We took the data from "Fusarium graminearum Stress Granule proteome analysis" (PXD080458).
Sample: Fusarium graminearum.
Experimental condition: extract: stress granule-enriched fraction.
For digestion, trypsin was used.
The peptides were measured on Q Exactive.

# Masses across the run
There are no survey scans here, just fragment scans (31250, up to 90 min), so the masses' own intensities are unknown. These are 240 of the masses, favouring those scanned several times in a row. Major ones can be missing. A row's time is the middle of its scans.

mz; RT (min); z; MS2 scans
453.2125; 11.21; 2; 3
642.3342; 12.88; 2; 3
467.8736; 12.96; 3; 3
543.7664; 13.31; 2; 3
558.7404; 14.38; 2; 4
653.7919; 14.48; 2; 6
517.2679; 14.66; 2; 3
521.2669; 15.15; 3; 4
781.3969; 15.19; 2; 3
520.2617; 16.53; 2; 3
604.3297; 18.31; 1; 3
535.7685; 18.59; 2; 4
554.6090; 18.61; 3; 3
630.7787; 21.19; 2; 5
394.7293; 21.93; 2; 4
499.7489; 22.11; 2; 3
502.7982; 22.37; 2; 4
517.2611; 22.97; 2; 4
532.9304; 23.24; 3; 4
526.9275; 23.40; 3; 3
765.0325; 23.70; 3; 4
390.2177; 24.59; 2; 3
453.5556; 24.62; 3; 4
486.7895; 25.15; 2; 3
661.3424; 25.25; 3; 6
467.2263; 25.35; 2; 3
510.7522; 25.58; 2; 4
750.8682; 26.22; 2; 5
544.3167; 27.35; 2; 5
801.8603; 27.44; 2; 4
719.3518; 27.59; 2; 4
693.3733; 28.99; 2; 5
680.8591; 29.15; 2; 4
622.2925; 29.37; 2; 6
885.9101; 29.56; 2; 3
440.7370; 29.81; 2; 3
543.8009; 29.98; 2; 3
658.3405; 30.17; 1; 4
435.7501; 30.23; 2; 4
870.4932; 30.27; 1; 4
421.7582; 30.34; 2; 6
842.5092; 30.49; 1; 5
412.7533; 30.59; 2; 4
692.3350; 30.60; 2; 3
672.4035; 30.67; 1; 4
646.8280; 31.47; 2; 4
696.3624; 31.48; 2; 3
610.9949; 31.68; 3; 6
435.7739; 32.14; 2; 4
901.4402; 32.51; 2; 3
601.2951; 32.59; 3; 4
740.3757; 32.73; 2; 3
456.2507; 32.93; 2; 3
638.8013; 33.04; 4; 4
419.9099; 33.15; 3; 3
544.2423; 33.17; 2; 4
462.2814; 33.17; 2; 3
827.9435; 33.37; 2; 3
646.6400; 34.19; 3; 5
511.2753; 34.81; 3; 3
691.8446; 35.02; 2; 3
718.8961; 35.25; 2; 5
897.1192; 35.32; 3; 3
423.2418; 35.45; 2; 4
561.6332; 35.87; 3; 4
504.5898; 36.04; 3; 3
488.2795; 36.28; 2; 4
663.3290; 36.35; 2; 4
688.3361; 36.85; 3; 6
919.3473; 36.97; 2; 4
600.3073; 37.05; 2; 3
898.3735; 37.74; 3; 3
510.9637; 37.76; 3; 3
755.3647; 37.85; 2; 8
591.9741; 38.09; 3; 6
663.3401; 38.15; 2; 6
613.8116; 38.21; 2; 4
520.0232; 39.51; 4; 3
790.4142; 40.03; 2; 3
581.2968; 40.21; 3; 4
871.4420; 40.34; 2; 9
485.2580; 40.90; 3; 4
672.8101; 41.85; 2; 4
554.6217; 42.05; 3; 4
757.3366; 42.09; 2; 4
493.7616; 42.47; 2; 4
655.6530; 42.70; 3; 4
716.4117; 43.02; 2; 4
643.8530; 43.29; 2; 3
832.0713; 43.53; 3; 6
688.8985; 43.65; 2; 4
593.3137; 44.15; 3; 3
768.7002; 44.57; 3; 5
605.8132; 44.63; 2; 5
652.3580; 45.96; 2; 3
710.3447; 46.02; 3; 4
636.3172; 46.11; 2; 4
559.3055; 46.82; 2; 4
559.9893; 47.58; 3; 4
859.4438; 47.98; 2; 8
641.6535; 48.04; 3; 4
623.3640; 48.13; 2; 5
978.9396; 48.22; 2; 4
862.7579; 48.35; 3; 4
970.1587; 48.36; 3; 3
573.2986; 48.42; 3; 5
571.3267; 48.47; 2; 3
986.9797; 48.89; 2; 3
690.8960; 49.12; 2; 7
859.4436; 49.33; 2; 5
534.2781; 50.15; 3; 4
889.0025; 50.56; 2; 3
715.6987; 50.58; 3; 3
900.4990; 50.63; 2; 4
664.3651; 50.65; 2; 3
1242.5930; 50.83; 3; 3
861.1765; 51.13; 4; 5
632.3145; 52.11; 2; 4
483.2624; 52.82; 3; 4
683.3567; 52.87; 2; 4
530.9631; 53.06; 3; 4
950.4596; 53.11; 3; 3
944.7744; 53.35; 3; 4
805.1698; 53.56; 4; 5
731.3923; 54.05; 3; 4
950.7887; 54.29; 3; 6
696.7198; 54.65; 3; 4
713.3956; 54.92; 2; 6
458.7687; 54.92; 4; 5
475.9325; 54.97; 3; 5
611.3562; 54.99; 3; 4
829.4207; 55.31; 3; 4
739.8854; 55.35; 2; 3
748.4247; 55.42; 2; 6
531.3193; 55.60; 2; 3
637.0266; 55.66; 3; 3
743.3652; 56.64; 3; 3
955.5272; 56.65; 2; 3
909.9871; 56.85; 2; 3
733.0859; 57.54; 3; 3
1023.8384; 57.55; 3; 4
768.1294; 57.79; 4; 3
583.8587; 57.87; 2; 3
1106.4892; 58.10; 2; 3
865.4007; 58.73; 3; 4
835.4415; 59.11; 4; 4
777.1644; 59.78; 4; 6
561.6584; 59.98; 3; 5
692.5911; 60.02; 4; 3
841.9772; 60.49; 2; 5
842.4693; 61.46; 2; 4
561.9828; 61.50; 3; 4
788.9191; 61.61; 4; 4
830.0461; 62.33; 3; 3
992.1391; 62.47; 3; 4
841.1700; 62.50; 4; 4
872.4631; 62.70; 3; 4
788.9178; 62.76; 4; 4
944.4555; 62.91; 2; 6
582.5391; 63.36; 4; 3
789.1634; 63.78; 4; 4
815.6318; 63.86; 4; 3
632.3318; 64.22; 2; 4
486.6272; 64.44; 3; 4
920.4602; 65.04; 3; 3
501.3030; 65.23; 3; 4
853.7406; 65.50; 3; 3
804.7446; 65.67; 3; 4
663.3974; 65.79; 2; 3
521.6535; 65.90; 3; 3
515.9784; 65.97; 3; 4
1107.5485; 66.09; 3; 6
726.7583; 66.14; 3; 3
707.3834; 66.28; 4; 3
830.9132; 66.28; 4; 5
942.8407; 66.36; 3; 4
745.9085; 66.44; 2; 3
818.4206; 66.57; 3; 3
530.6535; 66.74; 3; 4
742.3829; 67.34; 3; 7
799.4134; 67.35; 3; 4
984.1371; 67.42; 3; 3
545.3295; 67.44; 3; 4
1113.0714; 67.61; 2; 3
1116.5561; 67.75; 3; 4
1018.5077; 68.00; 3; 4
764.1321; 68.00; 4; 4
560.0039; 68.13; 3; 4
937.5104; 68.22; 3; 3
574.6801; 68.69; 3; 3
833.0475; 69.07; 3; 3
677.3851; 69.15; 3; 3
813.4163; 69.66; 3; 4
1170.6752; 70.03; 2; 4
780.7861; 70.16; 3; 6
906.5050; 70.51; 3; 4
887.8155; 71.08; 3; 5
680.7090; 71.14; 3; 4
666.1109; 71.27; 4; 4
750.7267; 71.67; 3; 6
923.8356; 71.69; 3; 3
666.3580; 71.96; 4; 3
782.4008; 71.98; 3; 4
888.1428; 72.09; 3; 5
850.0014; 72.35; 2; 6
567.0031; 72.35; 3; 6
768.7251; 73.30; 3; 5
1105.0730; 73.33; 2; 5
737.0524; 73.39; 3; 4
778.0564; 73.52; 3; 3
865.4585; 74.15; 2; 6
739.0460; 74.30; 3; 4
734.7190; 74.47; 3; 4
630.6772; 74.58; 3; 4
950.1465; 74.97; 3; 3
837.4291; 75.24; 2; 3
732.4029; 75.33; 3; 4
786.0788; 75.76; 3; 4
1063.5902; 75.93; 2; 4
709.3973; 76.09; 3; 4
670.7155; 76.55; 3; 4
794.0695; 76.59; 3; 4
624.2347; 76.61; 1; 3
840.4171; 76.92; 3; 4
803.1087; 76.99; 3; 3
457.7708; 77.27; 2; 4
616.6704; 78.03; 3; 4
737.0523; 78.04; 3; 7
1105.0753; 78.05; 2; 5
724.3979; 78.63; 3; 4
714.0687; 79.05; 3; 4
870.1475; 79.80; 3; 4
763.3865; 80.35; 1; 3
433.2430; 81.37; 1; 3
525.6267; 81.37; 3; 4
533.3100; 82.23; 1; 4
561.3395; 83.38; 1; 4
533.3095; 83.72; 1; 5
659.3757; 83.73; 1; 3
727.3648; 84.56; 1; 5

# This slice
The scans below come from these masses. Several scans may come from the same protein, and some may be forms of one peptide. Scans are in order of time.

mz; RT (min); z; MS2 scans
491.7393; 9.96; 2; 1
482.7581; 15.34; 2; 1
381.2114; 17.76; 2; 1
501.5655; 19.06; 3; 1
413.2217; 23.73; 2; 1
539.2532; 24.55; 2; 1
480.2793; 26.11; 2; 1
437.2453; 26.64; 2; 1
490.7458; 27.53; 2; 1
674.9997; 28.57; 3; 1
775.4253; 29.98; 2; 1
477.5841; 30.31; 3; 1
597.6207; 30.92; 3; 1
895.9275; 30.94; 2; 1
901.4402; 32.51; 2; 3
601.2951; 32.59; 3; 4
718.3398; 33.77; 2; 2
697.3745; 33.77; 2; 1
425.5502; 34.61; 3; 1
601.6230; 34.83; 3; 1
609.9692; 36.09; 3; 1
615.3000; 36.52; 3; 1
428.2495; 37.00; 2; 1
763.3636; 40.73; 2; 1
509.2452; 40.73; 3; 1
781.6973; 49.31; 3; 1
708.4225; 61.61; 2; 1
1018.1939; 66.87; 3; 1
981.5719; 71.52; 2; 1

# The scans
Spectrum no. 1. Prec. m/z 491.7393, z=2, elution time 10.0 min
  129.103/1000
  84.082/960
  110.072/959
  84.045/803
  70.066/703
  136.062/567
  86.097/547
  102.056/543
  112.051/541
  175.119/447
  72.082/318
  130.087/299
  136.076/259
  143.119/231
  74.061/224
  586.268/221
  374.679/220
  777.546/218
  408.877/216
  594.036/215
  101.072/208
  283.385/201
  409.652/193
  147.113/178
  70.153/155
Putative IDs: not identified

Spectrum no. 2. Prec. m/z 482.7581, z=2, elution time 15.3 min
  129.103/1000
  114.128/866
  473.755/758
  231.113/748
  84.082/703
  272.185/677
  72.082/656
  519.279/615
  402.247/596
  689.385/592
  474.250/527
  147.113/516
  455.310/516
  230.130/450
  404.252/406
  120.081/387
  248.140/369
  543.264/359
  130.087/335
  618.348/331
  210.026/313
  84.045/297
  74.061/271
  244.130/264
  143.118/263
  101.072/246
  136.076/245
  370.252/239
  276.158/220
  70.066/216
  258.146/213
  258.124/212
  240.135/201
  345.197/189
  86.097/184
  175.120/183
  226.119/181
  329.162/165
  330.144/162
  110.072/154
Putative IDs:
#1 QFAVDKEK [99%]
Protein: Diphthine methyl ester synthase (DPH5, Q4HZI0, Gibberella zeae)
Peak identities: imm. V at 72.08, imm. E-H2O at 84.05, imm. K-NH3 at 84.08, a(1) at 101.07, imm. F at 120.08, y(1)-H2O at 129.10, y(1)-NH3 at 130.09, y(1) at 147.11, int. DK at 244.13, a(2) at 248.14, b(2)-H2O at 258.12, y(2)-H2O at 258.15, y(2) at 276.16, b(3)-H2O at 329.16, b(3)-NH3 at 330.14, y(6)^2+ at 345.20, y(3) at 404.25, p-H2O^2+ at 473.76, p-NH3^2+ at 474.25, y(4) at 519.28, b(5)-H2O at 543.26, y(5) at 618.35, y(6) at 689.39

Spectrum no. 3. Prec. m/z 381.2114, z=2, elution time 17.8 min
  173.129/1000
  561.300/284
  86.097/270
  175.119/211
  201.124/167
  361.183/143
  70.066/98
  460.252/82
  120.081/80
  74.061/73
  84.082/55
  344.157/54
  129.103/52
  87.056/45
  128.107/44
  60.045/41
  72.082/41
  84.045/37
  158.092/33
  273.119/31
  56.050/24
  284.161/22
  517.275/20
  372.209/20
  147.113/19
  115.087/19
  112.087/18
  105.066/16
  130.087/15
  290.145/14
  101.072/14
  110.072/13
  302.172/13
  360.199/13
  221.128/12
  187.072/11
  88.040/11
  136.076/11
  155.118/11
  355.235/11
Putative IDs:
#1 SITVADR [99%]
Protein: Diphthine methyl ester synthase (DPH5, Q4HZI0, Gibberella zeae)
Peak identities: a(1) at 60.05, imm. V at 72.08, imm. T at 74.06, imm. L/I at 86.10, imm. D at 88.04, imm. R-NH3 at 112.09, y(1)-NH3 at 158.09, a(2) at 173.13, y(1) at 175.12, int. AD at 187.07, b(2) at 201.12, y(2)-NH3 at 273.12, b(3)-H2O at 284.16, y(2) at 290.15, b(3) at 302.17, y(3)-NH3 at 344.16, y(3) at 361.18, p-H2O^2+ at 372.21, y(4) at 460.25, y(5) at 561.30

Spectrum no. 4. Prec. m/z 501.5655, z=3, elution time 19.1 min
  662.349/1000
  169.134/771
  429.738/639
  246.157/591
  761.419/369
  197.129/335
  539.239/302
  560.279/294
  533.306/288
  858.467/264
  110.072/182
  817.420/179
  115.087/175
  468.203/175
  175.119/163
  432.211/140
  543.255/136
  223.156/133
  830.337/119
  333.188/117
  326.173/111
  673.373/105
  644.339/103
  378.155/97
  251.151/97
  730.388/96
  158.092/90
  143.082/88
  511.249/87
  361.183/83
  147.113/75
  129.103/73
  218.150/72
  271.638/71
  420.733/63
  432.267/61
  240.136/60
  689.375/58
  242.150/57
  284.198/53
Putative IDs:
#1 HIGC(+57.02)AM(+15.99)SGLQADAR [99%]
Protein: Proteasome alpha-type subunits domain-containing protein (FUG_LOCUS356133, A0A4E9EDL1, Gibberella zeae)
Peak identities: imm. H at 110.07, y(1)-NH3 at 158.09, y(1) at 175.12, a(2) at 223.16, y(2) at 246.16, b(2) at 251.15, y(5)-H2O^2+ at 271.64, y(3) at 361.18, b(7)-H2O^2+ at 378.16, b(4) at 468.20, a(5) at 511.25, b(5) at 539.24, y(5)-NH3 at 543.26, y(5) at 560.28, y(6) at 673.37, y(7) at 730.39, y(8) at 817.42, b(8) at 830.34

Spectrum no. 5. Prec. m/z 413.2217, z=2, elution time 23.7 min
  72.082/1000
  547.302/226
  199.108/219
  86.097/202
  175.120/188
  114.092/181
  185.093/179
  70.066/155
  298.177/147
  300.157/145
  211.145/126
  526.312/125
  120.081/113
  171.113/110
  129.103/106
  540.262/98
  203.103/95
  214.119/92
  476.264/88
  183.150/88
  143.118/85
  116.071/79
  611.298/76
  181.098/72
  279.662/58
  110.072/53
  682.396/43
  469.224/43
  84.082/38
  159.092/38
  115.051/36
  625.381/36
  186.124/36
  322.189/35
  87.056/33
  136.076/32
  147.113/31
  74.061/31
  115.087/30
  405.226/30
Putative IDs: unknown

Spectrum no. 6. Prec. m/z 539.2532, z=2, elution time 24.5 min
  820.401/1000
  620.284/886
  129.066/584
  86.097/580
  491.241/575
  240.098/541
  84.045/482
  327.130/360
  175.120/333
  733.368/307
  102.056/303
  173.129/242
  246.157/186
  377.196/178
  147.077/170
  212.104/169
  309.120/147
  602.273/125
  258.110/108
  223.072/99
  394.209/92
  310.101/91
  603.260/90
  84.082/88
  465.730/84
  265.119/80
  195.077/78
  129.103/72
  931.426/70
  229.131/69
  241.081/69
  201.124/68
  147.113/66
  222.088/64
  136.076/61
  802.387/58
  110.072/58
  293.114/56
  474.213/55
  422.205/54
Putative IDs:
#1 EQSLENMAR [99%]
Protein: Diphthine methyl ester synthase (DPH5, Q4HZI0, Gibberella zeae)
Peak identities: imm. E-H2O at 84.05, imm. L/I at 86.10, a(1) at 102.06, int. SL-CO at 173.13, y(1) at 175.12, int. SL at 201.12, y(2)-NH3 at 229.13, b(2)-H2O at 240.10, b(2)-NH3 at 241.08, y(2) at 246.16, b(2) at 258.11, b(3)-H2O at 327.13, y(3) at 377.20, y(8)-H2O^2+ at 465.73, y(4)-NH3 at 474.21, y(4) at 491.24, y(5)-H2O at 602.27, y(5)-NH3 at 603.26, y(5) at 620.28, y(6) at 733.37, y(7)-H2O at 802.39, y(7) at 820.40, y(8)-NH3 at 931.43

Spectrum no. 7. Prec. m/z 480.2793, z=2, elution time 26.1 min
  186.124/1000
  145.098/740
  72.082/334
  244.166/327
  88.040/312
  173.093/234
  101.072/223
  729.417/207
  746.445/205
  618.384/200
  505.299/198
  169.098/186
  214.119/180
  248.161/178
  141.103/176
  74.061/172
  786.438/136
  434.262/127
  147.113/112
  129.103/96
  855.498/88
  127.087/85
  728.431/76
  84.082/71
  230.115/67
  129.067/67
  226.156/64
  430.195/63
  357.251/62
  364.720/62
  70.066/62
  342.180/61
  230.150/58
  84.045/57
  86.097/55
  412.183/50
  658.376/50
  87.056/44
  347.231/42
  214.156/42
Putative IDs:
#1 NVQLASVTK [99%]
Protein: Proteasome alpha-type subunits domain-containing protein (FUG_LOCUS356133, A0A4E9EDL1, Gibberella zeae)
Peak identities: imm. V at 72.08, imm. T at 74.06, imm. Q-NH3 at 84.05, imm. K-NH3 at 84.08, imm. L/I at 86.10, a(1) at 87.06, imm. Q at 101.07, y(1)-H2O at 129.10, y(1) at 147.11, a(2) at 186.12, b(2) at 214.12, y(2)-H2O at 230.15, y(2) at 248.16, b(3) at 342.18, y(3) at 347.23, y(7)-H2O^2+ at 364.72, y(4) at 434.26, y(5) at 505.30, y(6) at 618.38, y(7)-H2O at 728.43, y(7)-NH3 at 729.42, y(7) at 746.45
Likely also present: TAGADSVLPK [z=2] - b(2) at 173.09, b(3) at 230.12, y(2) at 244.17, y(3) at 357.25, y(6) at 658.38, y(8) at 786.44

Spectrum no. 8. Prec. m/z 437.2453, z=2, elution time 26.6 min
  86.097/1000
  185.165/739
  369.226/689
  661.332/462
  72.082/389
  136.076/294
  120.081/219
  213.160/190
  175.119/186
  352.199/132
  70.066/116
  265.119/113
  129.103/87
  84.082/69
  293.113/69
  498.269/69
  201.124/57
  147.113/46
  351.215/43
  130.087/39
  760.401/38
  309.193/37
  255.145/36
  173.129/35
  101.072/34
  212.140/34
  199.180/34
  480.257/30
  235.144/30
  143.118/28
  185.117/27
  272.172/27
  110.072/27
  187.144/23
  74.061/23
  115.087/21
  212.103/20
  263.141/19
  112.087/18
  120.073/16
Putative IDs:
#1 LVYEPPR [99%]
Protein: Diphthine methyl ester synthase (DPH5, Q4HZI0, Gibberella zeae)
Peak identities: imm. P at 70.07, imm. V at 72.08, imm. L/I at 86.10, imm. R-NH3 at 112.09, imm. Y at 136.08, y(1) at 175.12, a(2) at 185.17, b(2) at 213.16, int. VY-CO at 235.14, y(2)-NH3 at 255.15, int. VY at 263.14, int. YE-CO at 265.12, y(2) at 272.17, int. YE at 293.11, y(3)-H2O at 351.22, y(3)-NH3 at 352.20, y(3) at 369.23, y(4)-H2O at 480.26, y(4) at 498.27, y(5) at 661.33, y(6) at 760.40

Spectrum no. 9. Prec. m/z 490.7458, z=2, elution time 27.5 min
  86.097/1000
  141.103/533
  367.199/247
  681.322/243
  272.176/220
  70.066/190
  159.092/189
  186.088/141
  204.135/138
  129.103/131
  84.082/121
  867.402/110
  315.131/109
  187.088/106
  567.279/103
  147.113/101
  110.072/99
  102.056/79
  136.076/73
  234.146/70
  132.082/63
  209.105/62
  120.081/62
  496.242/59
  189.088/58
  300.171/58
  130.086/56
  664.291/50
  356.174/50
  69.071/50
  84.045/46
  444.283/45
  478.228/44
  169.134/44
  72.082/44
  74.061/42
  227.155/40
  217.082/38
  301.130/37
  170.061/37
Putative IDs:
#1 IWNAEYGK [99%]
Protein: Diphthine methyl ester synthase (DPH5, Q4HZI0, Gibberella zeae)
Peak identities: imm. E-H2O at 84.05, imm. K-NH3 at 84.08, imm. L/I at 86.10, imm. E at 102.06, y(1)-H2O at 129.10, y(1)-NH3 at 130.09, imm. Y at 136.08, y(1) at 147.11, imm. W at 159.09, int. NA at 186.09, y(2) at 204.14, a(2) at 272.18, b(2) at 300.17, int. WN at 301.13, int. NAE at 315.13, y(3) at 367.20, y(4)-H2O at 478.23, y(4) at 496.24, y(5) at 567.28, y(6)-NH3 at 664.29, y(6) at 681.32, y(7) at 867.40

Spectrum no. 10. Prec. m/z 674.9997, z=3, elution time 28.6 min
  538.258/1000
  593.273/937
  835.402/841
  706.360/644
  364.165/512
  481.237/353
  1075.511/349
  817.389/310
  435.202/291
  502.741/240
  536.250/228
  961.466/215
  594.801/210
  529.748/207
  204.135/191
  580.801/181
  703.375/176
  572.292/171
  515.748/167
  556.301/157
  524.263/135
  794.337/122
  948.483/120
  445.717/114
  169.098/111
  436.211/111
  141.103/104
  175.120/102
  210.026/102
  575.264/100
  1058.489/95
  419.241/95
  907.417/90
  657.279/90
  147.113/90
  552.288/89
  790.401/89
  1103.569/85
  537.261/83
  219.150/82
Putative IDs:
#1 APIHHFSGNNIELGTAC(+57.02)GK [99%]
Protein: Ribosomal protein eL8/eL30/eS12/Gadd45 domain-containing protein (FUG_LOCUS35049, A0A2H3FFL3, Gibberella zeae)
Peak identities: a(2) at 141.10, y(1) at 147.11, b(2) at 169.10, y(2) at 204.14, y(3) at 364.17, b(4) at 419.24, y(4) at 435.20, b(9)^2+ at 481.24, b(10)-NH3^2+ at 529.75, y(5) at 536.25, b(10)^2+ at 538.26, b(5) at 556.30, y(6)-H2O at 575.26, y(6) at 593.27, b(11)^2+ at 594.80, b(6) at 703.38, y(7) at 706.36, b(7) at 790.40, y(8)-H2O at 817.39, y(8) at 835.40, y(9) at 948.48, b(9) at 961.47, b(10)-NH3 at 1058.49, b(10) at 1075.51

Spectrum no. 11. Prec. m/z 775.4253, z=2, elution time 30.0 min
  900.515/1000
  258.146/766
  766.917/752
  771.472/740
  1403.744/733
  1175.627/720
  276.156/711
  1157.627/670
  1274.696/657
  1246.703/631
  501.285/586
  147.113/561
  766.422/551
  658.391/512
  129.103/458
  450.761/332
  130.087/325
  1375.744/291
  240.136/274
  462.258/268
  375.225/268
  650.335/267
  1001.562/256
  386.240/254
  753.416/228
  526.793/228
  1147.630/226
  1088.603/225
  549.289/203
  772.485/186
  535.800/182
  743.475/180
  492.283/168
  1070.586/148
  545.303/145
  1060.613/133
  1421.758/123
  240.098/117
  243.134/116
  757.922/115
Putative IDs:
#1 RVTSTLLETSSVEK [99%]
Protein: Proteasome alpha-type subunits domain-containing protein (FUG_LOCUS356133, A0A4E9EDL1, Gibberella zeae)
Peak identities: y(1)-H2O at 129.10, y(1)-NH3 at 130.09, y(1) at 147.11, int. LE at 243.13, y(2)-H2O at 258.15, y(2) at 276.16, y(3) at 375.23, b(7)^2+ at 386.24, b(8)^2+ at 450.76, y(4) at 462.26, b(9)-H2O^2+ at 492.28, b(9)^2+ at 501.29, b(10)-H2O^2+ at 535.80, b(5) at 545.30, y(5) at 549.29, y(6) at 650.34, b(6) at 658.39, a(7) at 743.48, p-H2O^2+ at 766.42, p-NH3^2+ at 766.92, b(7) at 771.47, b(8) at 900.52, b(9) at 1001.56, b(10)-H2O at 1070.59, b(10) at 1088.60, a(11) at 1147.63, b(11)-H2O at 1157.63, b(11) at 1175.63, a(12) at 1246.70, b(12) at 1274.70, y(13)-H2O at 1375.74, b(13) at 1403.74

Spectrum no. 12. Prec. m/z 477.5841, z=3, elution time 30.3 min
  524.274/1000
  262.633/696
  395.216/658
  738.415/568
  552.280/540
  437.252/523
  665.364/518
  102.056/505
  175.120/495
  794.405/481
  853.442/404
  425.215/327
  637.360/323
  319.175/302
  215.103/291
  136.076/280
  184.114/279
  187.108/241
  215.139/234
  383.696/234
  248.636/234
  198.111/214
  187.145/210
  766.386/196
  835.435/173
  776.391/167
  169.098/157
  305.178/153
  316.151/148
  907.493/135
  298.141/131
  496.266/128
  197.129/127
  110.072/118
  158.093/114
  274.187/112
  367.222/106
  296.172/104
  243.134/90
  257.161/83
Putative IDs:
#1 RTHELELDYVR [99%]
Protein: Diphthine methyl ester synthase (DPH5, Q4HZI0, Gibberella zeae)
Peak identities: imm. E at 102.06, imm. H at 110.07, imm. Y at 136.08, y(1)-NH3 at 158.09, y(1) at 175.12, b(3)^2+ at 198.11, int. EL-CO at 215.14, int. EL at 243.13, y(2)-NH3 at 257.16, b(4)^2+ at 262.63, y(2) at 274.19, b(5)^2+ at 319.18, a(3) at 367.22, b(6)^2+ at 383.70, b(3) at 395.22, y(3) at 437.25, y(4) at 552.28, y(5) at 665.36, b(6) at 766.39, y(6)-H2O at 776.39, y(6) at 794.41, y(7) at 907.49

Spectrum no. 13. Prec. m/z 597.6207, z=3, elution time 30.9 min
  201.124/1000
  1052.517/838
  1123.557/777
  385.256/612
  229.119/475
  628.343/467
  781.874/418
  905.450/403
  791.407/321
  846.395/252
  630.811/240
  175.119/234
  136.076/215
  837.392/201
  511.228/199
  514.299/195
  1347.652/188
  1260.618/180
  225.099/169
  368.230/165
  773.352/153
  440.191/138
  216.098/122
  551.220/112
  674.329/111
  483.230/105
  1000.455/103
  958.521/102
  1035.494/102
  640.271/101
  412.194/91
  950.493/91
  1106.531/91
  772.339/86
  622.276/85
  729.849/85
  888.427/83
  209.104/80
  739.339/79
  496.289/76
Putative IDs:
#1 VESQSHAFNYNEPLR [99%]
Protein: Proteasome alpha-type subunits domain-containing protein (FUG_LOCUS356133, A0A4E9EDL1, Gibberella zeae)
Peak identities: imm. Y at 136.08, y(1) at 175.12, a(2) at 201.12, int. HA at 209.10, int. SQ at 216.10, int. SH at 225.10, b(2) at 229.12, y(3)-NH3 at 368.23, y(3) at 385.26, int. SQSH at 440.19, y(4)-H2O at 496.29, y(4) at 514.30, y(5) at 628.34, y(10)^2+ at 630.81, y(11)^2+ at 674.33, y(12)-NH3^2+ at 729.85, b(7) at 739.34, y(13)^2+ at 781.87, y(6) at 791.41, y(14)-H2O^2+ at 837.39, y(14)^2+ at 846.40, y(7)-NH3 at 888.43, y(7) at 905.45, b(9) at 1000.46, y(8)-NH3 at 1035.49, y(8) at 1052.52, y(9)-NH3 at 1106.53, y(9) at 1123.56, y(10) at 1260.62, y(11) at 1347.65

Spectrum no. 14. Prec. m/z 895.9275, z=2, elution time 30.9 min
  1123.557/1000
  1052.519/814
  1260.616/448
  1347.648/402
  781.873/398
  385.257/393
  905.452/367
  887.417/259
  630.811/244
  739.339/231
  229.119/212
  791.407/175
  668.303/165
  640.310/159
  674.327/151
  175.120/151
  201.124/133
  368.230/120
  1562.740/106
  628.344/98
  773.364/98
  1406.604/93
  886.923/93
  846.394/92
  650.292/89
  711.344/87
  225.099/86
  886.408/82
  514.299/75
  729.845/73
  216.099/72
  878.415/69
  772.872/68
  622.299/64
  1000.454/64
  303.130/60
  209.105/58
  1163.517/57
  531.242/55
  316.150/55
The same neutral mass as scan 13, at another charge and at about the same time. Shared peaks include scan 13's y(8), y(9), y(10), y(10)^2+, y(11), y(11)^2+, y(13)^2+ and y(14)^2+.
Putative IDs:
#1 VESQSHAFNYNEPLR [99%]
Protein: Proteasome alpha-type subunits domain-containing protein (FUG_LOCUS356133, A0A4E9EDL1, Gibberella zeae)
Peak identities: y(1) at 175.12, a(2) at 201.12, int. HA at 209.11, int. SQ at 216.10, int. SH at 225.10, b(2) at 229.12, int. SQS at 303.13, b(3) at 316.15, y(3)-NH3 at 368.23, y(3) at 385.26, y(4) at 514.30, b(5) at 531.24, y(10)-NH3^2+ at 622.30, y(5) at 628.34, y(10)^2+ at 630.81, a(6) at 640.31, b(6)-H2O at 650.29, b(6) at 668.30, y(11)^2+ at 674.33, a(7) at 711.34, y(12)-NH3^2+ at 729.85, b(7) at 739.34, y(13)-H2O^2+ at 772.87, y(13)-NH3^2+ at 773.36, y(13)^2+ at 781.87, y(6) at 791.41, y(14)^2+ at 846.39, b(8) at 886.41, p-H2O^2+ at 886.92, p-NH3^2+ at 887.42, y(7) at 905.45, b(9) at 1000.45, y(8) at 1052.52, y(9) at 1123.56, b(10) at 1163.52, y(10) at 1260.62, y(11) at 1347.65, b(12) at 1406.60, y(13) at 1562.74

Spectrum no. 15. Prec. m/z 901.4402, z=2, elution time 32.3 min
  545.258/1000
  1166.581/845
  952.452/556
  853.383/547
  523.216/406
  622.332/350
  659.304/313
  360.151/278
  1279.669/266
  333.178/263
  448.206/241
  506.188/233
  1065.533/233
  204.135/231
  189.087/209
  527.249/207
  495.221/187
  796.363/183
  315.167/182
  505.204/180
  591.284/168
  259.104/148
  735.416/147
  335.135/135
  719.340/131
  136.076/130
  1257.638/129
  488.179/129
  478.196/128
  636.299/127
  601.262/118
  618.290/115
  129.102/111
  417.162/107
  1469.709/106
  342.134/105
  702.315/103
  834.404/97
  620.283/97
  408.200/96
Putative IDs:
#1 TSGNYITIVGHNPDEGK [99%]
Protein: Uncharacterized protein (FUG_LOCUS245058, A0A679NLN3, Gibberella zeae)
Peak identities: y(1)-H2O at 129.10, imm. Y at 136.08, b(2) at 189.09, y(2) at 204.14, int. SGN at 259.10, y(3)-H2O at 315.17, y(3) at 333.18, int. GNY at 335.14, b(4) at 360.15, int. VGHN at 408.20, y(4) at 448.21, a(5) at 495.22, b(5)-H2O at 505.20, b(5)-NH3 at 506.19, b(5) at 523.22, y(5)-H2O at 527.25, y(5) at 545.26, b(6)-H2O at 618.29, b(6) at 636.30, y(6) at 659.30, b(7)-H2O at 719.34, y(7) at 796.36, y(8) at 853.38, y(9) at 952.45, y(10) at 1065.53, y(11) at 1166.58, b(12) at 1257.64, y(12) at 1279.67, b(14) at 1469.71

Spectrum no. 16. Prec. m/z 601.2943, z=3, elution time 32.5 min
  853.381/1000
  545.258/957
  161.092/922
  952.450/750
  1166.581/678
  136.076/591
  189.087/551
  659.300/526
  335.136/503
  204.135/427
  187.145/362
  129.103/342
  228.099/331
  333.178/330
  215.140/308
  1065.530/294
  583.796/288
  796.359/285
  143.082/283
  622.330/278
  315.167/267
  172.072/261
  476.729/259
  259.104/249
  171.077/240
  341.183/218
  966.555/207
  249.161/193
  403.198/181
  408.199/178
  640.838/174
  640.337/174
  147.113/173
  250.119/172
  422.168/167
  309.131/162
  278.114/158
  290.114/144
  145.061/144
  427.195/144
Same neutral mass as scan 15, at another charge and at about the same time. Recurring here: scan 15's y(3), y(5), y(6), y(7), y(8), y(9), y(10) and y(11).
Putative IDs:
#1 TSGNYITIVGHNPDEGK [99%]
Protein: Uncharacterized protein (FUG_LOCUS245058, A0A679NLN3, Gibberella zeae)
Peak identities: y(1)-H2O at 129.10, imm. Y at 136.08, int. SG at 145.06, y(1) at 147.11, a(2) at 161.09, b(2)-H2O at 171.08, int. GN at 172.07, int. IT-CO at 187.15, b(2) at 189.09, y(2) at 204.14, int. IT at 215.14, b(3)-H2O at 228.10, int. NY-CO at 250.12, int. SGN at 259.10, int. NY at 278.11, int. GHN at 309.13, y(3)-H2O at 315.17, y(3) at 333.18, int. GNY at 335.14, int. VGHN at 408.20, int. SGNY at 422.17, y(8)^2+ at 427.20, y(9)^2+ at 476.73, y(5) at 545.26, y(11)^2+ at 583.80, y(12)^2+ at 640.34, y(12)^2+ M+1 at 640.84, y(6) at 659.30, y(7) at 796.36, y(8) at 853.38, y(9) at 952.45, y(10) at 1065.53, y(11) at 1166.58

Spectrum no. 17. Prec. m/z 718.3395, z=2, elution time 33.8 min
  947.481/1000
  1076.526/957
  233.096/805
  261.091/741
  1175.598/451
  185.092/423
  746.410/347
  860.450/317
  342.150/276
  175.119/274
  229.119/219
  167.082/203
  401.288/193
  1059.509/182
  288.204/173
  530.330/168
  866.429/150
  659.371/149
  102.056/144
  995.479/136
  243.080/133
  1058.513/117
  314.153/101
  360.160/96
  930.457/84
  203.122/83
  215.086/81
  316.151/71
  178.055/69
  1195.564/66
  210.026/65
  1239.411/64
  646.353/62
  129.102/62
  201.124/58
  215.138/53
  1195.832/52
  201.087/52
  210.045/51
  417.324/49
Putative IDs:
#1 EMVESNSEEILR [99%]
Protein: Diphthine methyl ester synthase (DPH5, Q4HZI0, Gibberella zeae)
Peak identities: a(1) at 102.06, y(1) at 175.12, int. VE-CO at 201.12, int. VE at 229.12, a(2) at 233.10, b(2)-H2O at 243.08, b(2) at 261.09, y(2) at 288.20, int. VES at 316.15, b(3)-H2O at 342.15, b(3) at 360.16, y(3) at 401.29, y(4) at 530.33, y(5) at 659.37, y(6) at 746.41, y(7) at 860.45, y(8)-NH3 at 930.46, y(8) at 947.48, y(9)-H2O at 1058.51, y(9) at 1076.53, y(10) at 1175.60

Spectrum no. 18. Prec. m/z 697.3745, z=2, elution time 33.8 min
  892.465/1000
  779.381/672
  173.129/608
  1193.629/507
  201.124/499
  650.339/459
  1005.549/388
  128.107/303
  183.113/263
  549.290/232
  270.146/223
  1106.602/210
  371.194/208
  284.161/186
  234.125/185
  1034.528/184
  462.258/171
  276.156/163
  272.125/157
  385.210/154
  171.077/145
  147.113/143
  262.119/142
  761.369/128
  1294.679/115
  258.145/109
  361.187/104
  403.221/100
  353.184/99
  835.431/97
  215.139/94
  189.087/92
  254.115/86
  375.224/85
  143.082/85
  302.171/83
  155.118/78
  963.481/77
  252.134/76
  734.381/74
Compared with scan 11, this peptide measures about 156.10 Da lighter. Recurring here: scan 11's y(1), y(2), y(3), y(4), y(5) and y(6).
Putative IDs:
#1 VTSTLLETSSVEK [99%]
Protein: Proteasome alpha-type subunits domain-containing protein (FUG_LOCUS356133, A0A4E9EDL1, Gibberella zeae)
Peak identities: y(1) at 147.11, int. TS-H2O at 171.08, a(2) at 173.13, b(2)-H2O at 183.11, int. TS at 189.09, b(2) at 201.12, int. TL at 215.14, y(2)-H2O at 258.15, b(3)-H2O at 270.15, y(2) at 276.16, int. STL-H2O at 284.16, int. STL at 302.17, b(4)-H2O at 371.19, y(3) at 375.22, int. TSTL at 403.22, y(4) at 462.26, y(5) at 549.29, y(6) at 650.34, y(7)-H2O at 761.37, y(7) at 779.38, y(8) at 892.47, y(9) at 1005.55, y(10) at 1106.60, y(11) at 1193.63, y(12) at 1294.68
Likely also present: NFVAQTSSAISGGR [z=2] - b(2) at 262.12, b(3) at 361.19, y(8) at 734.38, y(9) at 835.43, y(11) at 1034.53

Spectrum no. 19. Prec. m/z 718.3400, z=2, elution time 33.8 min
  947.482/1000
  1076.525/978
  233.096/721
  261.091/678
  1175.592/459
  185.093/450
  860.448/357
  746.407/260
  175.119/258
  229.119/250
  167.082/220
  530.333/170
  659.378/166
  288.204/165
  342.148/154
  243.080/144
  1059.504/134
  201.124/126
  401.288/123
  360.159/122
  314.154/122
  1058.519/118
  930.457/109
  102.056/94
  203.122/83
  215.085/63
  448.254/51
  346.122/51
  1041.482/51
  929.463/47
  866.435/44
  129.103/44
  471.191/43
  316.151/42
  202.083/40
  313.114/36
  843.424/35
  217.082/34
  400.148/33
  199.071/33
Same precursor as scan 17 and at about the same time. The peaks in common include that scan's y(3), y(4), y(5), y(6), y(7), y(8), y(9) and y(10).
Putative IDs:
#1 EMVESNSEEILR [99%]
Protein: Diphthine methyl ester synthase (DPH5, Q4HZI0, Gibberella zeae)
Peak identities: a(1) at 102.06, y(1) at 175.12, int. ES-H2O at 199.07, int. VE-CO at 201.12, int. SN at 202.08, int. ES at 217.08, int. VE at 229.12, a(2) at 233.10, b(2)-H2O at 243.08, b(2) at 261.09, y(2) at 288.20, int. VES at 316.15, b(3)-H2O at 342.15, b(3) at 360.16, y(3) at 401.29, b(4)-H2O at 471.19, y(4) at 530.33, y(5) at 659.38, y(6) at 746.41, y(7)-NH3 at 843.42, y(7) at 860.45, y(8)-H2O at 929.46, y(8)-NH3 at 930.46, y(8) at 947.48, y(9)-H2O at 1058.52, y(9)-NH3 at 1059.50, y(9) at 1076.53, y(10) at 1175.59

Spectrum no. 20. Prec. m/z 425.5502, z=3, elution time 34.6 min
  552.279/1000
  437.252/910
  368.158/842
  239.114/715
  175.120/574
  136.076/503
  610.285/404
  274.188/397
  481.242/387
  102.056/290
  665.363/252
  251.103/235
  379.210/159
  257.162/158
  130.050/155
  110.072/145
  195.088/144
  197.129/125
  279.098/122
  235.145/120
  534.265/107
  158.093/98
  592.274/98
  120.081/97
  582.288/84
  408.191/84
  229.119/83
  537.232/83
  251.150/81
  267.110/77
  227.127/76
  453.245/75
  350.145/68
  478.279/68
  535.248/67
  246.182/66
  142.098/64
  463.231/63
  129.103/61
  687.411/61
Against scan 12, this peptide measures about 156.10 Da lighter. Recurring here: scan 12's y(1), y(2), y(3), y(4) and y(5). Shifted by that mass: scan 12's b(3) to 239.11 (b(2) here), b(6) to 610.29 (b(5) here).
Putative IDs:
#1 THELELDYVR [99%]
Protein: Diphthine methyl ester synthase (DPH5, Q4HZI0, Gibberella zeae)
Peak identities: imm. E at 102.06, imm. H at 110.07, imm. Y at 136.08, y(1)-NH3 at 158.09, y(1) at 175.12, int. LD at 229.12, b(2) at 239.11, int. DY-CO at 251.10, y(2)-NH3 at 257.16, int. HE at 267.11, y(2) at 274.19, int. DY at 279.10, b(3)-H2O at 350.15, b(3) at 368.16, y(3) at 437.25, a(4) at 453.25, b(4)-H2O at 463.23, b(4) at 481.24, y(4)-H2O at 534.27, y(4)-NH3 at 535.25, y(4) at 552.28, a(5) at 582.29, b(5)-H2O at 592.27, b(5) at 610.29, y(5) at 665.36

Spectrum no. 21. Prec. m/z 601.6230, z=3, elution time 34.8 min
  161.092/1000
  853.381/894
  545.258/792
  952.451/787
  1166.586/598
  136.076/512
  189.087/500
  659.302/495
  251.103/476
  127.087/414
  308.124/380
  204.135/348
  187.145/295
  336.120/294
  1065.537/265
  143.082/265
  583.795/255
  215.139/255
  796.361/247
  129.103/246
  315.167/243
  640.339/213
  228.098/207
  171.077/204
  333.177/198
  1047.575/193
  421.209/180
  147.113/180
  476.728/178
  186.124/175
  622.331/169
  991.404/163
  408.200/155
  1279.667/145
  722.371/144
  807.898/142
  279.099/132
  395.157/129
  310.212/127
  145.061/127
Compared with scan 15, this peptide measures about 0.98 Da heavier. Shared peaks include that scan's y(5), y(6), y(7), y(8), y(9), y(10), y(11) and y(12).
Putative IDs:
#1 TSGN(+0.98)YITIVGHNPDEGK [90%]
Protein: Uncharacterized protein (FUG_LOCUS245058, A0A679NLN3, Gibberella zeae)
Peak identities: y(1)-H2O at 129.10, imm. Y at 136.08, int. SG at 145.06, y(1) at 147.11, a(2) at 161.09, b(2)-H2O at 171.08, y(2)-H2O at 186.12, int. IT-CO at 187.15, b(2) at 189.09, y(2) at 204.14, int. IT at 215.14, b(3)-H2O at 228.10, int. N(+0.98)Y-CO at 251.10, int. N(+0.98)Y at 279.10, y(3)-H2O at 315.17, y(3) at 333.18, int. GN(+0.98)Y at 336.12, int. VGHN at 408.20, y(9)^2+ at 476.73, y(5) at 545.26, y(11)^2+ at 583.80, y(12)^2+ at 640.34, y(6) at 659.30, y(7) at 796.36, y(15)^2+ at 807.90, y(8) at 853.38, y(9) at 952.45, y(10) at 1065.54, y(11) at 1166.59, y(12) at 1279.67

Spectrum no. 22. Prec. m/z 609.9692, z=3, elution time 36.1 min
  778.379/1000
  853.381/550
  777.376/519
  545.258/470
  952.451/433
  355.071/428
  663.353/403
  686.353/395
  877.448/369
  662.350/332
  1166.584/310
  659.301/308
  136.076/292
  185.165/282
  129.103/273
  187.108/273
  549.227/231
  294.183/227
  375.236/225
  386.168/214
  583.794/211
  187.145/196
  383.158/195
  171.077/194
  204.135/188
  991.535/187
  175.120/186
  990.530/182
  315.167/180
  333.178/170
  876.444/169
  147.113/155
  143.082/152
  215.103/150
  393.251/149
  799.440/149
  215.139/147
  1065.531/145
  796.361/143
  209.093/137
Compared with scan 15, this peptide measures about 26.02 Da heavier. Shared peaks include that scan's y(3), y(5), y(6), y(7), y(8), y(9), y(10) and y(11). Shifted by that mass: scan 15's b(2) to 215.10, b(4) to 386.17, b(5) to 549.23.
Putative IDs:
#1 (+26.02)-TSGNYITIVGHNPDEGK [85%]
Protein: Uncharacterized protein (FUG_LOCUS245058, A0A679NLN3, Gibberella zeae)
Peak identities: y(1)-H2O at 129.10, imm. Y at 136.08, y(1) at 147.11, a(2) at 187.11, int. IT-CO at 187.15, y(2) at 204.14, b(2) at 215.10, int. IT at 215.14, y(3)-H2O at 315.17, y(3) at 333.18, b(4) at 386.17, y(5) at 545.26, b(5) at 549.23, y(11)^2+ at 583.79, y(6) at 659.30, y(7) at 796.36, y(8) at 853.38, b(8) at 876.44, y(9) at 952.45, y(10) at 1065.53, y(11) at 1166.58

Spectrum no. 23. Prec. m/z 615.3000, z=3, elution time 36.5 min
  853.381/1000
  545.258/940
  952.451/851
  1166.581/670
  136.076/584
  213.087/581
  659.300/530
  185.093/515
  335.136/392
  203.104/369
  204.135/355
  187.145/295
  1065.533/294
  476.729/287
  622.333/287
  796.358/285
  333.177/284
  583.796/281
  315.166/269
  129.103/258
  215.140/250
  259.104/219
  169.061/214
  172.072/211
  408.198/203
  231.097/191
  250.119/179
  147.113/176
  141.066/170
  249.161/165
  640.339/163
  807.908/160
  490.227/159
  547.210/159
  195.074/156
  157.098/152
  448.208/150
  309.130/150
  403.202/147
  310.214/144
Against scan 15, this peptide measures about 42.01 Da heavier. The peaks in common include scan 15's y(4), y(5), y(6), y(7), y(8), y(9), y(10) and y(11). Shifted by that mass: that scan's b(2) to 231.10.
Putative IDs:
#1 (+42.01)-TSGNYITIVGHNPDEGK [85%]
Protein: Uncharacterized protein (FUG_LOCUS245058, A0A679NLN3, Gibberella zeae)
Peak identities: y(1)-H2O at 129.10, imm. Y at 136.08, y(1) at 147.11, int. VG at 157.10, int. GN at 172.07, int. IT-CO at 187.15, a(2) at 203.10, y(2) at 204.14, b(2)-H2O at 213.09, int. IT at 215.14, b(2) at 231.10, int. SGN at 259.10, int. GHN at 309.13, y(3)-H2O at 315.17, y(3) at 333.18, int. GNY at 335.14, int. VGHN at 408.20, y(4) at 448.21, y(9)^2+ at 476.73, y(5) at 545.26, y(11)^2+ at 583.80, y(12)^2+ at 640.34, y(6) at 659.30, y(7) at 796.36, y(8) at 853.38, y(9) at 952.45, y(10) at 1065.53, y(11) at 1166.58

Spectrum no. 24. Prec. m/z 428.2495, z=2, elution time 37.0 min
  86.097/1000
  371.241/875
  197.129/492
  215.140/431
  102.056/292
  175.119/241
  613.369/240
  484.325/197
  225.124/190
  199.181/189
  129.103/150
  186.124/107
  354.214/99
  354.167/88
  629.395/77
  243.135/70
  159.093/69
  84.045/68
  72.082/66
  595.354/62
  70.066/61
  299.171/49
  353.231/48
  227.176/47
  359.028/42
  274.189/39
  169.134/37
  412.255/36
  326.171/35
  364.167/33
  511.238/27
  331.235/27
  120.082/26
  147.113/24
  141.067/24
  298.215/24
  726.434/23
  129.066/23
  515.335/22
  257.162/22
Putative IDs:
#1 ELEIPVR [99%]
Protein: Diphthine methyl ester synthase (DPH5, Q4HZI0, Gibberella zeae)
Peak identities: imm. P at 70.07, imm. V at 72.08, imm. E-H2O at 84.05, imm. L/I at 86.10, a(1) at 102.06, int. PV-CO at 169.13, y(1) at 175.12, int. PV at 197.13, a(2) at 215.14, b(2)-H2O at 225.12, b(2) at 243.14, y(2)-NH3 at 257.16, y(2) at 274.19, y(3)-H2O at 353.23, b(3)-H2O at 354.17, y(3)-NH3 at 354.21, y(3) at 371.24, y(4) at 484.33, y(5)-H2O at 595.35, y(5) at 613.37

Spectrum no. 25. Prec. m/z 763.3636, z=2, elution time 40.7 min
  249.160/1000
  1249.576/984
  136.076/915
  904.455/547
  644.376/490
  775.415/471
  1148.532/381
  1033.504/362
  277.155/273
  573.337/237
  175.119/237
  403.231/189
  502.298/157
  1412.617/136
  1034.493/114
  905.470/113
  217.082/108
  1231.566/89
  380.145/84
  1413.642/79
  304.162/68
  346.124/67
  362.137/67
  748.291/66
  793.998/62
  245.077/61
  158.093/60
Putative IDs:
#1 IYTDEEMAAVVER [99%]
Protein: Proteasome alpha-type subunits domain-containing protein (FUG_LOCUS356133, A0A4E9EDL1, Gibberella zeae)
Peak identities: imm. Y at 136.08, y(1)-NH3 at 158.09, y(1) at 175.12, int. TD at 217.08, int. DE at 245.08, a(2) at 249.16, b(2) at 277.16, y(2) at 304.16, int. TDE at 346.12, int. YTD-H2O at 362.14, int. YTD at 380.15, y(3) at 403.23, y(4) at 502.30, y(5) at 573.34, y(6) at 644.38, y(7) at 775.42, y(8) at 904.46, y(9) at 1033.50, y(10) at 1148.53, y(11)-H2O at 1231.57, y(11) at 1249.58

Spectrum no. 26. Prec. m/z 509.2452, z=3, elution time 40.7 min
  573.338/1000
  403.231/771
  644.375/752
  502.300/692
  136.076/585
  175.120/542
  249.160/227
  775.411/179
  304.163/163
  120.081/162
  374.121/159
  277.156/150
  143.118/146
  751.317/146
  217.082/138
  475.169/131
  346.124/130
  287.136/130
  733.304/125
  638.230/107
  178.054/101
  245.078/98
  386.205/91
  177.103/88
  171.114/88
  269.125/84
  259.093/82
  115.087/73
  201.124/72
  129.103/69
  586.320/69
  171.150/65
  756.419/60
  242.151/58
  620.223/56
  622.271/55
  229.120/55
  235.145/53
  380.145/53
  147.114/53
The same neutral mass as scan 25, in a different charge state and at about the same time. The peaks in common include scan 25's b(2), y(1), y(2), y(3), y(4), y(5), y(6) and y(7).
Putative IDs:
#1 IYTDEEMAAVVER [99%]
Protein: Proteasome alpha-type subunits domain-containing protein (FUG_LOCUS356133, A0A4E9EDL1, Gibberella zeae)
Peak identities: imm. Y at 136.08, int. AV-CO at 143.12, int. AV at 171.11, y(1) at 175.12, int. VE-CO at 201.12, int. TD at 217.08, int. VE at 229.12, int. AAV at 242.15, int. DE at 245.08, a(2) at 249.16, int. EE at 259.09, b(2) at 277.16, y(2)-NH3 at 287.14, y(2) at 304.16, int. TDE at 346.12, int. DEE at 374.12, int. YTD at 380.15, y(3)-NH3 at 386.21, y(3) at 403.23, int. TDEE at 475.17, y(4) at 502.30, y(5) at 573.34, b(5) at 622.27, y(6) at 644.38, b(6)-H2O at 733.30, b(6) at 751.32, y(7) at 775.41

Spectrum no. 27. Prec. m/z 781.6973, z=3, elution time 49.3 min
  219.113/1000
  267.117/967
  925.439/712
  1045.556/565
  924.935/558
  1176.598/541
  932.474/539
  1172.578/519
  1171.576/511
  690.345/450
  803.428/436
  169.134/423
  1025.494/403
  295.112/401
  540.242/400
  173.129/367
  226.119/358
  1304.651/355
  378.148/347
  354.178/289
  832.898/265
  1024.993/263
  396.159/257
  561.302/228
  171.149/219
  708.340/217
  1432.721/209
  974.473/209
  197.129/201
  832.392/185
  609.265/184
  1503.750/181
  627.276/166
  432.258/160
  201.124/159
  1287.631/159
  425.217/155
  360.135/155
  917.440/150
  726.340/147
Putative IDs:
#1 YMTVGQC(+57.02)AQQMLEIEEERK [99%]
Protein: Diphthine methyl ester synthase (DPH5, Q4HZI0, Gibberella zeae)
Peak identities: int. TV-CO at 173.13, int. TV at 201.12, a(2) at 267.12, b(2) at 295.11, int. QC(+57.02)A at 360.14, b(3)-H2O at 378.15, b(3) at 396.16, y(3) at 432.26, y(4) at 561.30, y(5) at 690.35, y(6) at 803.43, y(13)^2+ at 832.39, y(13)^2+ M+1 at 832.90, y(15)^2+ at 924.94, y(15)^2+ M+1 at 925.44, y(7) at 932.47, y(16)^2+ at 974.47, y(17)^2+ at 1024.99, y(17)^2+ M+1 at 1025.49, y(8) at 1045.56, y(9) at 1176.60, y(10)-NH3 at 1287.63, y(10) at 1304.65, y(11) at 1432.72, y(12) at 1503.75

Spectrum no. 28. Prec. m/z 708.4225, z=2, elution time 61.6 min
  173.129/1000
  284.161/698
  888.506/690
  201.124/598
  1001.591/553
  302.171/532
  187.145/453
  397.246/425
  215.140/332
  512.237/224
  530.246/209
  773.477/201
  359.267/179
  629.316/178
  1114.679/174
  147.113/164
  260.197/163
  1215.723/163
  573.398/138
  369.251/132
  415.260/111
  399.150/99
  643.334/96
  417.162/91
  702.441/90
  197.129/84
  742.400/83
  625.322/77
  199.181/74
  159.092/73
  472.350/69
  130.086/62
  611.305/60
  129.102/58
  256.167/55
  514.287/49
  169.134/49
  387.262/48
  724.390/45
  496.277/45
Putative IDs:
#1 SLTLIDAETLVLK [99%]
Protein: Proteasome alpha-type subunits domain-containing protein (FUG_LOCUS356133, A0A4E9EDL1, Gibberella zeae)
Peak identities: y(1)-H2O at 129.10, y(1)-NH3 at 130.09, y(1) at 147.11, a(2) at 173.13, int. LT-CO at 187.15, int. LT-H2O at 197.13, b(2) at 201.12, int. LT at 215.14, y(2) at 260.20, b(3)-H2O at 284.16, b(3) at 302.17, y(3) at 359.27, a(4) at 387.26, b(4)-H2O at 397.25, b(4) at 415.26, int. DAET at 417.16, y(4) at 472.35, y(5) at 573.40, y(6) at 702.44, y(7) at 773.48, y(8) at 888.51, y(9) at 1001.59, y(10) at 1114.68, y(11) at 1215.72

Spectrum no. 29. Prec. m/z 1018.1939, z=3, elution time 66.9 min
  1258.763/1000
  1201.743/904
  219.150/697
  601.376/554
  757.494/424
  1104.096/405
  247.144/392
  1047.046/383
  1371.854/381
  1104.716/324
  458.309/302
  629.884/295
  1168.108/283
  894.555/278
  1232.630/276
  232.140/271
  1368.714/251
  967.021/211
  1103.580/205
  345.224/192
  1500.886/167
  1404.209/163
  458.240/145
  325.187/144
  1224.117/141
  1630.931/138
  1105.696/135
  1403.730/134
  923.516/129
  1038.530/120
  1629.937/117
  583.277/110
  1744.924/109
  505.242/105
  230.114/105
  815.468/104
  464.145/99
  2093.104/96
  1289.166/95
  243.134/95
Putative IDs:
#1 FVAGTLEELC(+57.02)STDEELGPPLHSLVLLGR [99%]
Protein: Diphthine methyl ester synthase (DPH5, Q4HZI0, Gibberella zeae)
Peak identities: a(2) at 219.15, int. AGT at 230.11, y(2) at 232.14, int. LE at 243.13, b(2) at 247.14, y(3) at 345.22, b(5)-H2O at 458.24, y(4) at 458.31, int. C(+57.02)STD at 464.15, y(11)^2+ at 601.38, y(12)^2+ at 629.88, y(7) at 757.49, y(15)^2+ at 815.47, y(8) at 894.56, y(17)^2+ at 923.52, y(18)^2+ at 967.02, y(19)-NH3^2+ at 1038.53, y(19)^2+ at 1047.05, y(20)^2+ at 1103.58, y(21)^2+ at 1168.11, y(11) at 1201.74, y(22)-NH3^2+ at 1224.12, y(22)^2+ at 1232.63, y(12) at 1258.76, y(23)^2+ at 1289.17, y(13) at 1371.85, y(26)^2+ at 1403.73, y(14) at 1500.89, y(15) at 1629.94, y(15) M+1 at 1630.93

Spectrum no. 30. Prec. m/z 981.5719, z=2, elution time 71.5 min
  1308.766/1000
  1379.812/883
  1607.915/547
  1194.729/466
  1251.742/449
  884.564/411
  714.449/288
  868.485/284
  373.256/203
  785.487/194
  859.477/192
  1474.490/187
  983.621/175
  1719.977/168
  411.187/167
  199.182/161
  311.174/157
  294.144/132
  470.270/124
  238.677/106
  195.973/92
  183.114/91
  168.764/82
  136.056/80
Putative IDs: no reliable match

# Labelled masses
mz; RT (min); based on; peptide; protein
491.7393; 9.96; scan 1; unknown; -
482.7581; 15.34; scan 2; QFAVDKEK; DPH5
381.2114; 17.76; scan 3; SITVADR; DPH5
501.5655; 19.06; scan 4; HIGC(+57.02)AM(+15.99)SGLQADAR; Proteasome alpha-type subunits domain-containing protein (A0A4E9EDL1)
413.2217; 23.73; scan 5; unknown; -
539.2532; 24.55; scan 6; EQSLENMAR; DPH5
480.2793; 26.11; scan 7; NVQLASVTK; Proteasome alpha-type subunits domain-containing protein (A0A4E9EDL1)
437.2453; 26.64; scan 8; LVYEPPR; DPH5
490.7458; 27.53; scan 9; IWNAEYGK; DPH5
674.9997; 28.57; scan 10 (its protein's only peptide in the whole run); APIHHFSGNNIELGTAC(+57.02)GK; Ribosomal protein eL8/eL30/eS12/Gadd45 domain-containing protein (A0A2H3FFL3) (rests on one peptide)
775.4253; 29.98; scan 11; RVTSTLLETSSVEK; Proteasome alpha-type subunits domain-containing protein (A0A4E9EDL1)
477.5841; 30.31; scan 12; RTHELELDYVR; DPH5
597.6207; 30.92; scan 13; VESQSHAFNYNEPLR; Proteasome alpha-type subunits domain-containing protein (A0A4E9EDL1)
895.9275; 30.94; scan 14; VESQSHAFNYNEPLR; Proteasome alpha-type subunits domain-containing protein (A0A4E9EDL1)
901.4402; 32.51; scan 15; TSGNYITIVGHNPDEGK; Uncharacterized protein (A0A679NLN3)
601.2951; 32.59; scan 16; TSGNYITIVGHNPDEGK; Uncharacterized protein (A0A679NLN3)
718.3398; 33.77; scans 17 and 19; EMVESNSEEILR; DPH5
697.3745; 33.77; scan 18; VTSTLLETSSVEK; Proteasome alpha-type subunits domain-containing protein (A0A4E9EDL1)
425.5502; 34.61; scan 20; THELELDYVR; DPH5
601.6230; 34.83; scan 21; TSGN(+0.98)YITIVGHNPDEGK; Uncharacterized protein (A0A679NLN3)
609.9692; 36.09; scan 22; (+26.02)-TSGNYITIVGHNPDEGK; Uncharacterized protein (A0A679NLN3)
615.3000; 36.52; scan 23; (+42.01)-TSGNYITIVGHNPDEGK; Uncharacterized protein (A0A679NLN3)
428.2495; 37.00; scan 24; ELEIPVR; DPH5
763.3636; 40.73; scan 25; IYTDEEMAAVVER; Proteasome alpha-type subunits domain-containing protein (A0A4E9EDL1)
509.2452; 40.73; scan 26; IYTDEEMAAVVER; Proteasome alpha-type subunits domain-containing protein (A0A4E9EDL1)
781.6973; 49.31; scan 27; YMTVGQC(+57.02)AQQMLEIEEERK; DPH5
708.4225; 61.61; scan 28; SLTLIDAETLVLK; Proteasome alpha-type subunits domain-containing protein (A0A4E9EDL1)
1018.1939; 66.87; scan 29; FVAGTLEELC(+57.02)STDEELGPPLHSLVLLGR; DPH5
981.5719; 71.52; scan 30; unknown; -

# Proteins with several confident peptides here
- Scans 2, 3, 6, 8, 9, 12, 17, 19, 20, 24, 27 and 29: 11 peptides of Diphthine methyl ester synthase (DPH5, Q4HZI0, Gibberella zeae). These scans cover residues 52-70, 100-106, 169-177, 180-205, 228-274 and 278-285 of its 287 residues.
- Scans 4, 7, 11, 13, 14, 18, 25, 26 and 28: 7 peptides of Proteasome alpha-type subunits domain-containing protein (FUG_LOCUS356133, A0A4E9EDL1, Gibberella zeae). These scans cover residues 44-57, 64-77, 85-99, 180-192, 206-214 and 220-232 of its 236 residues.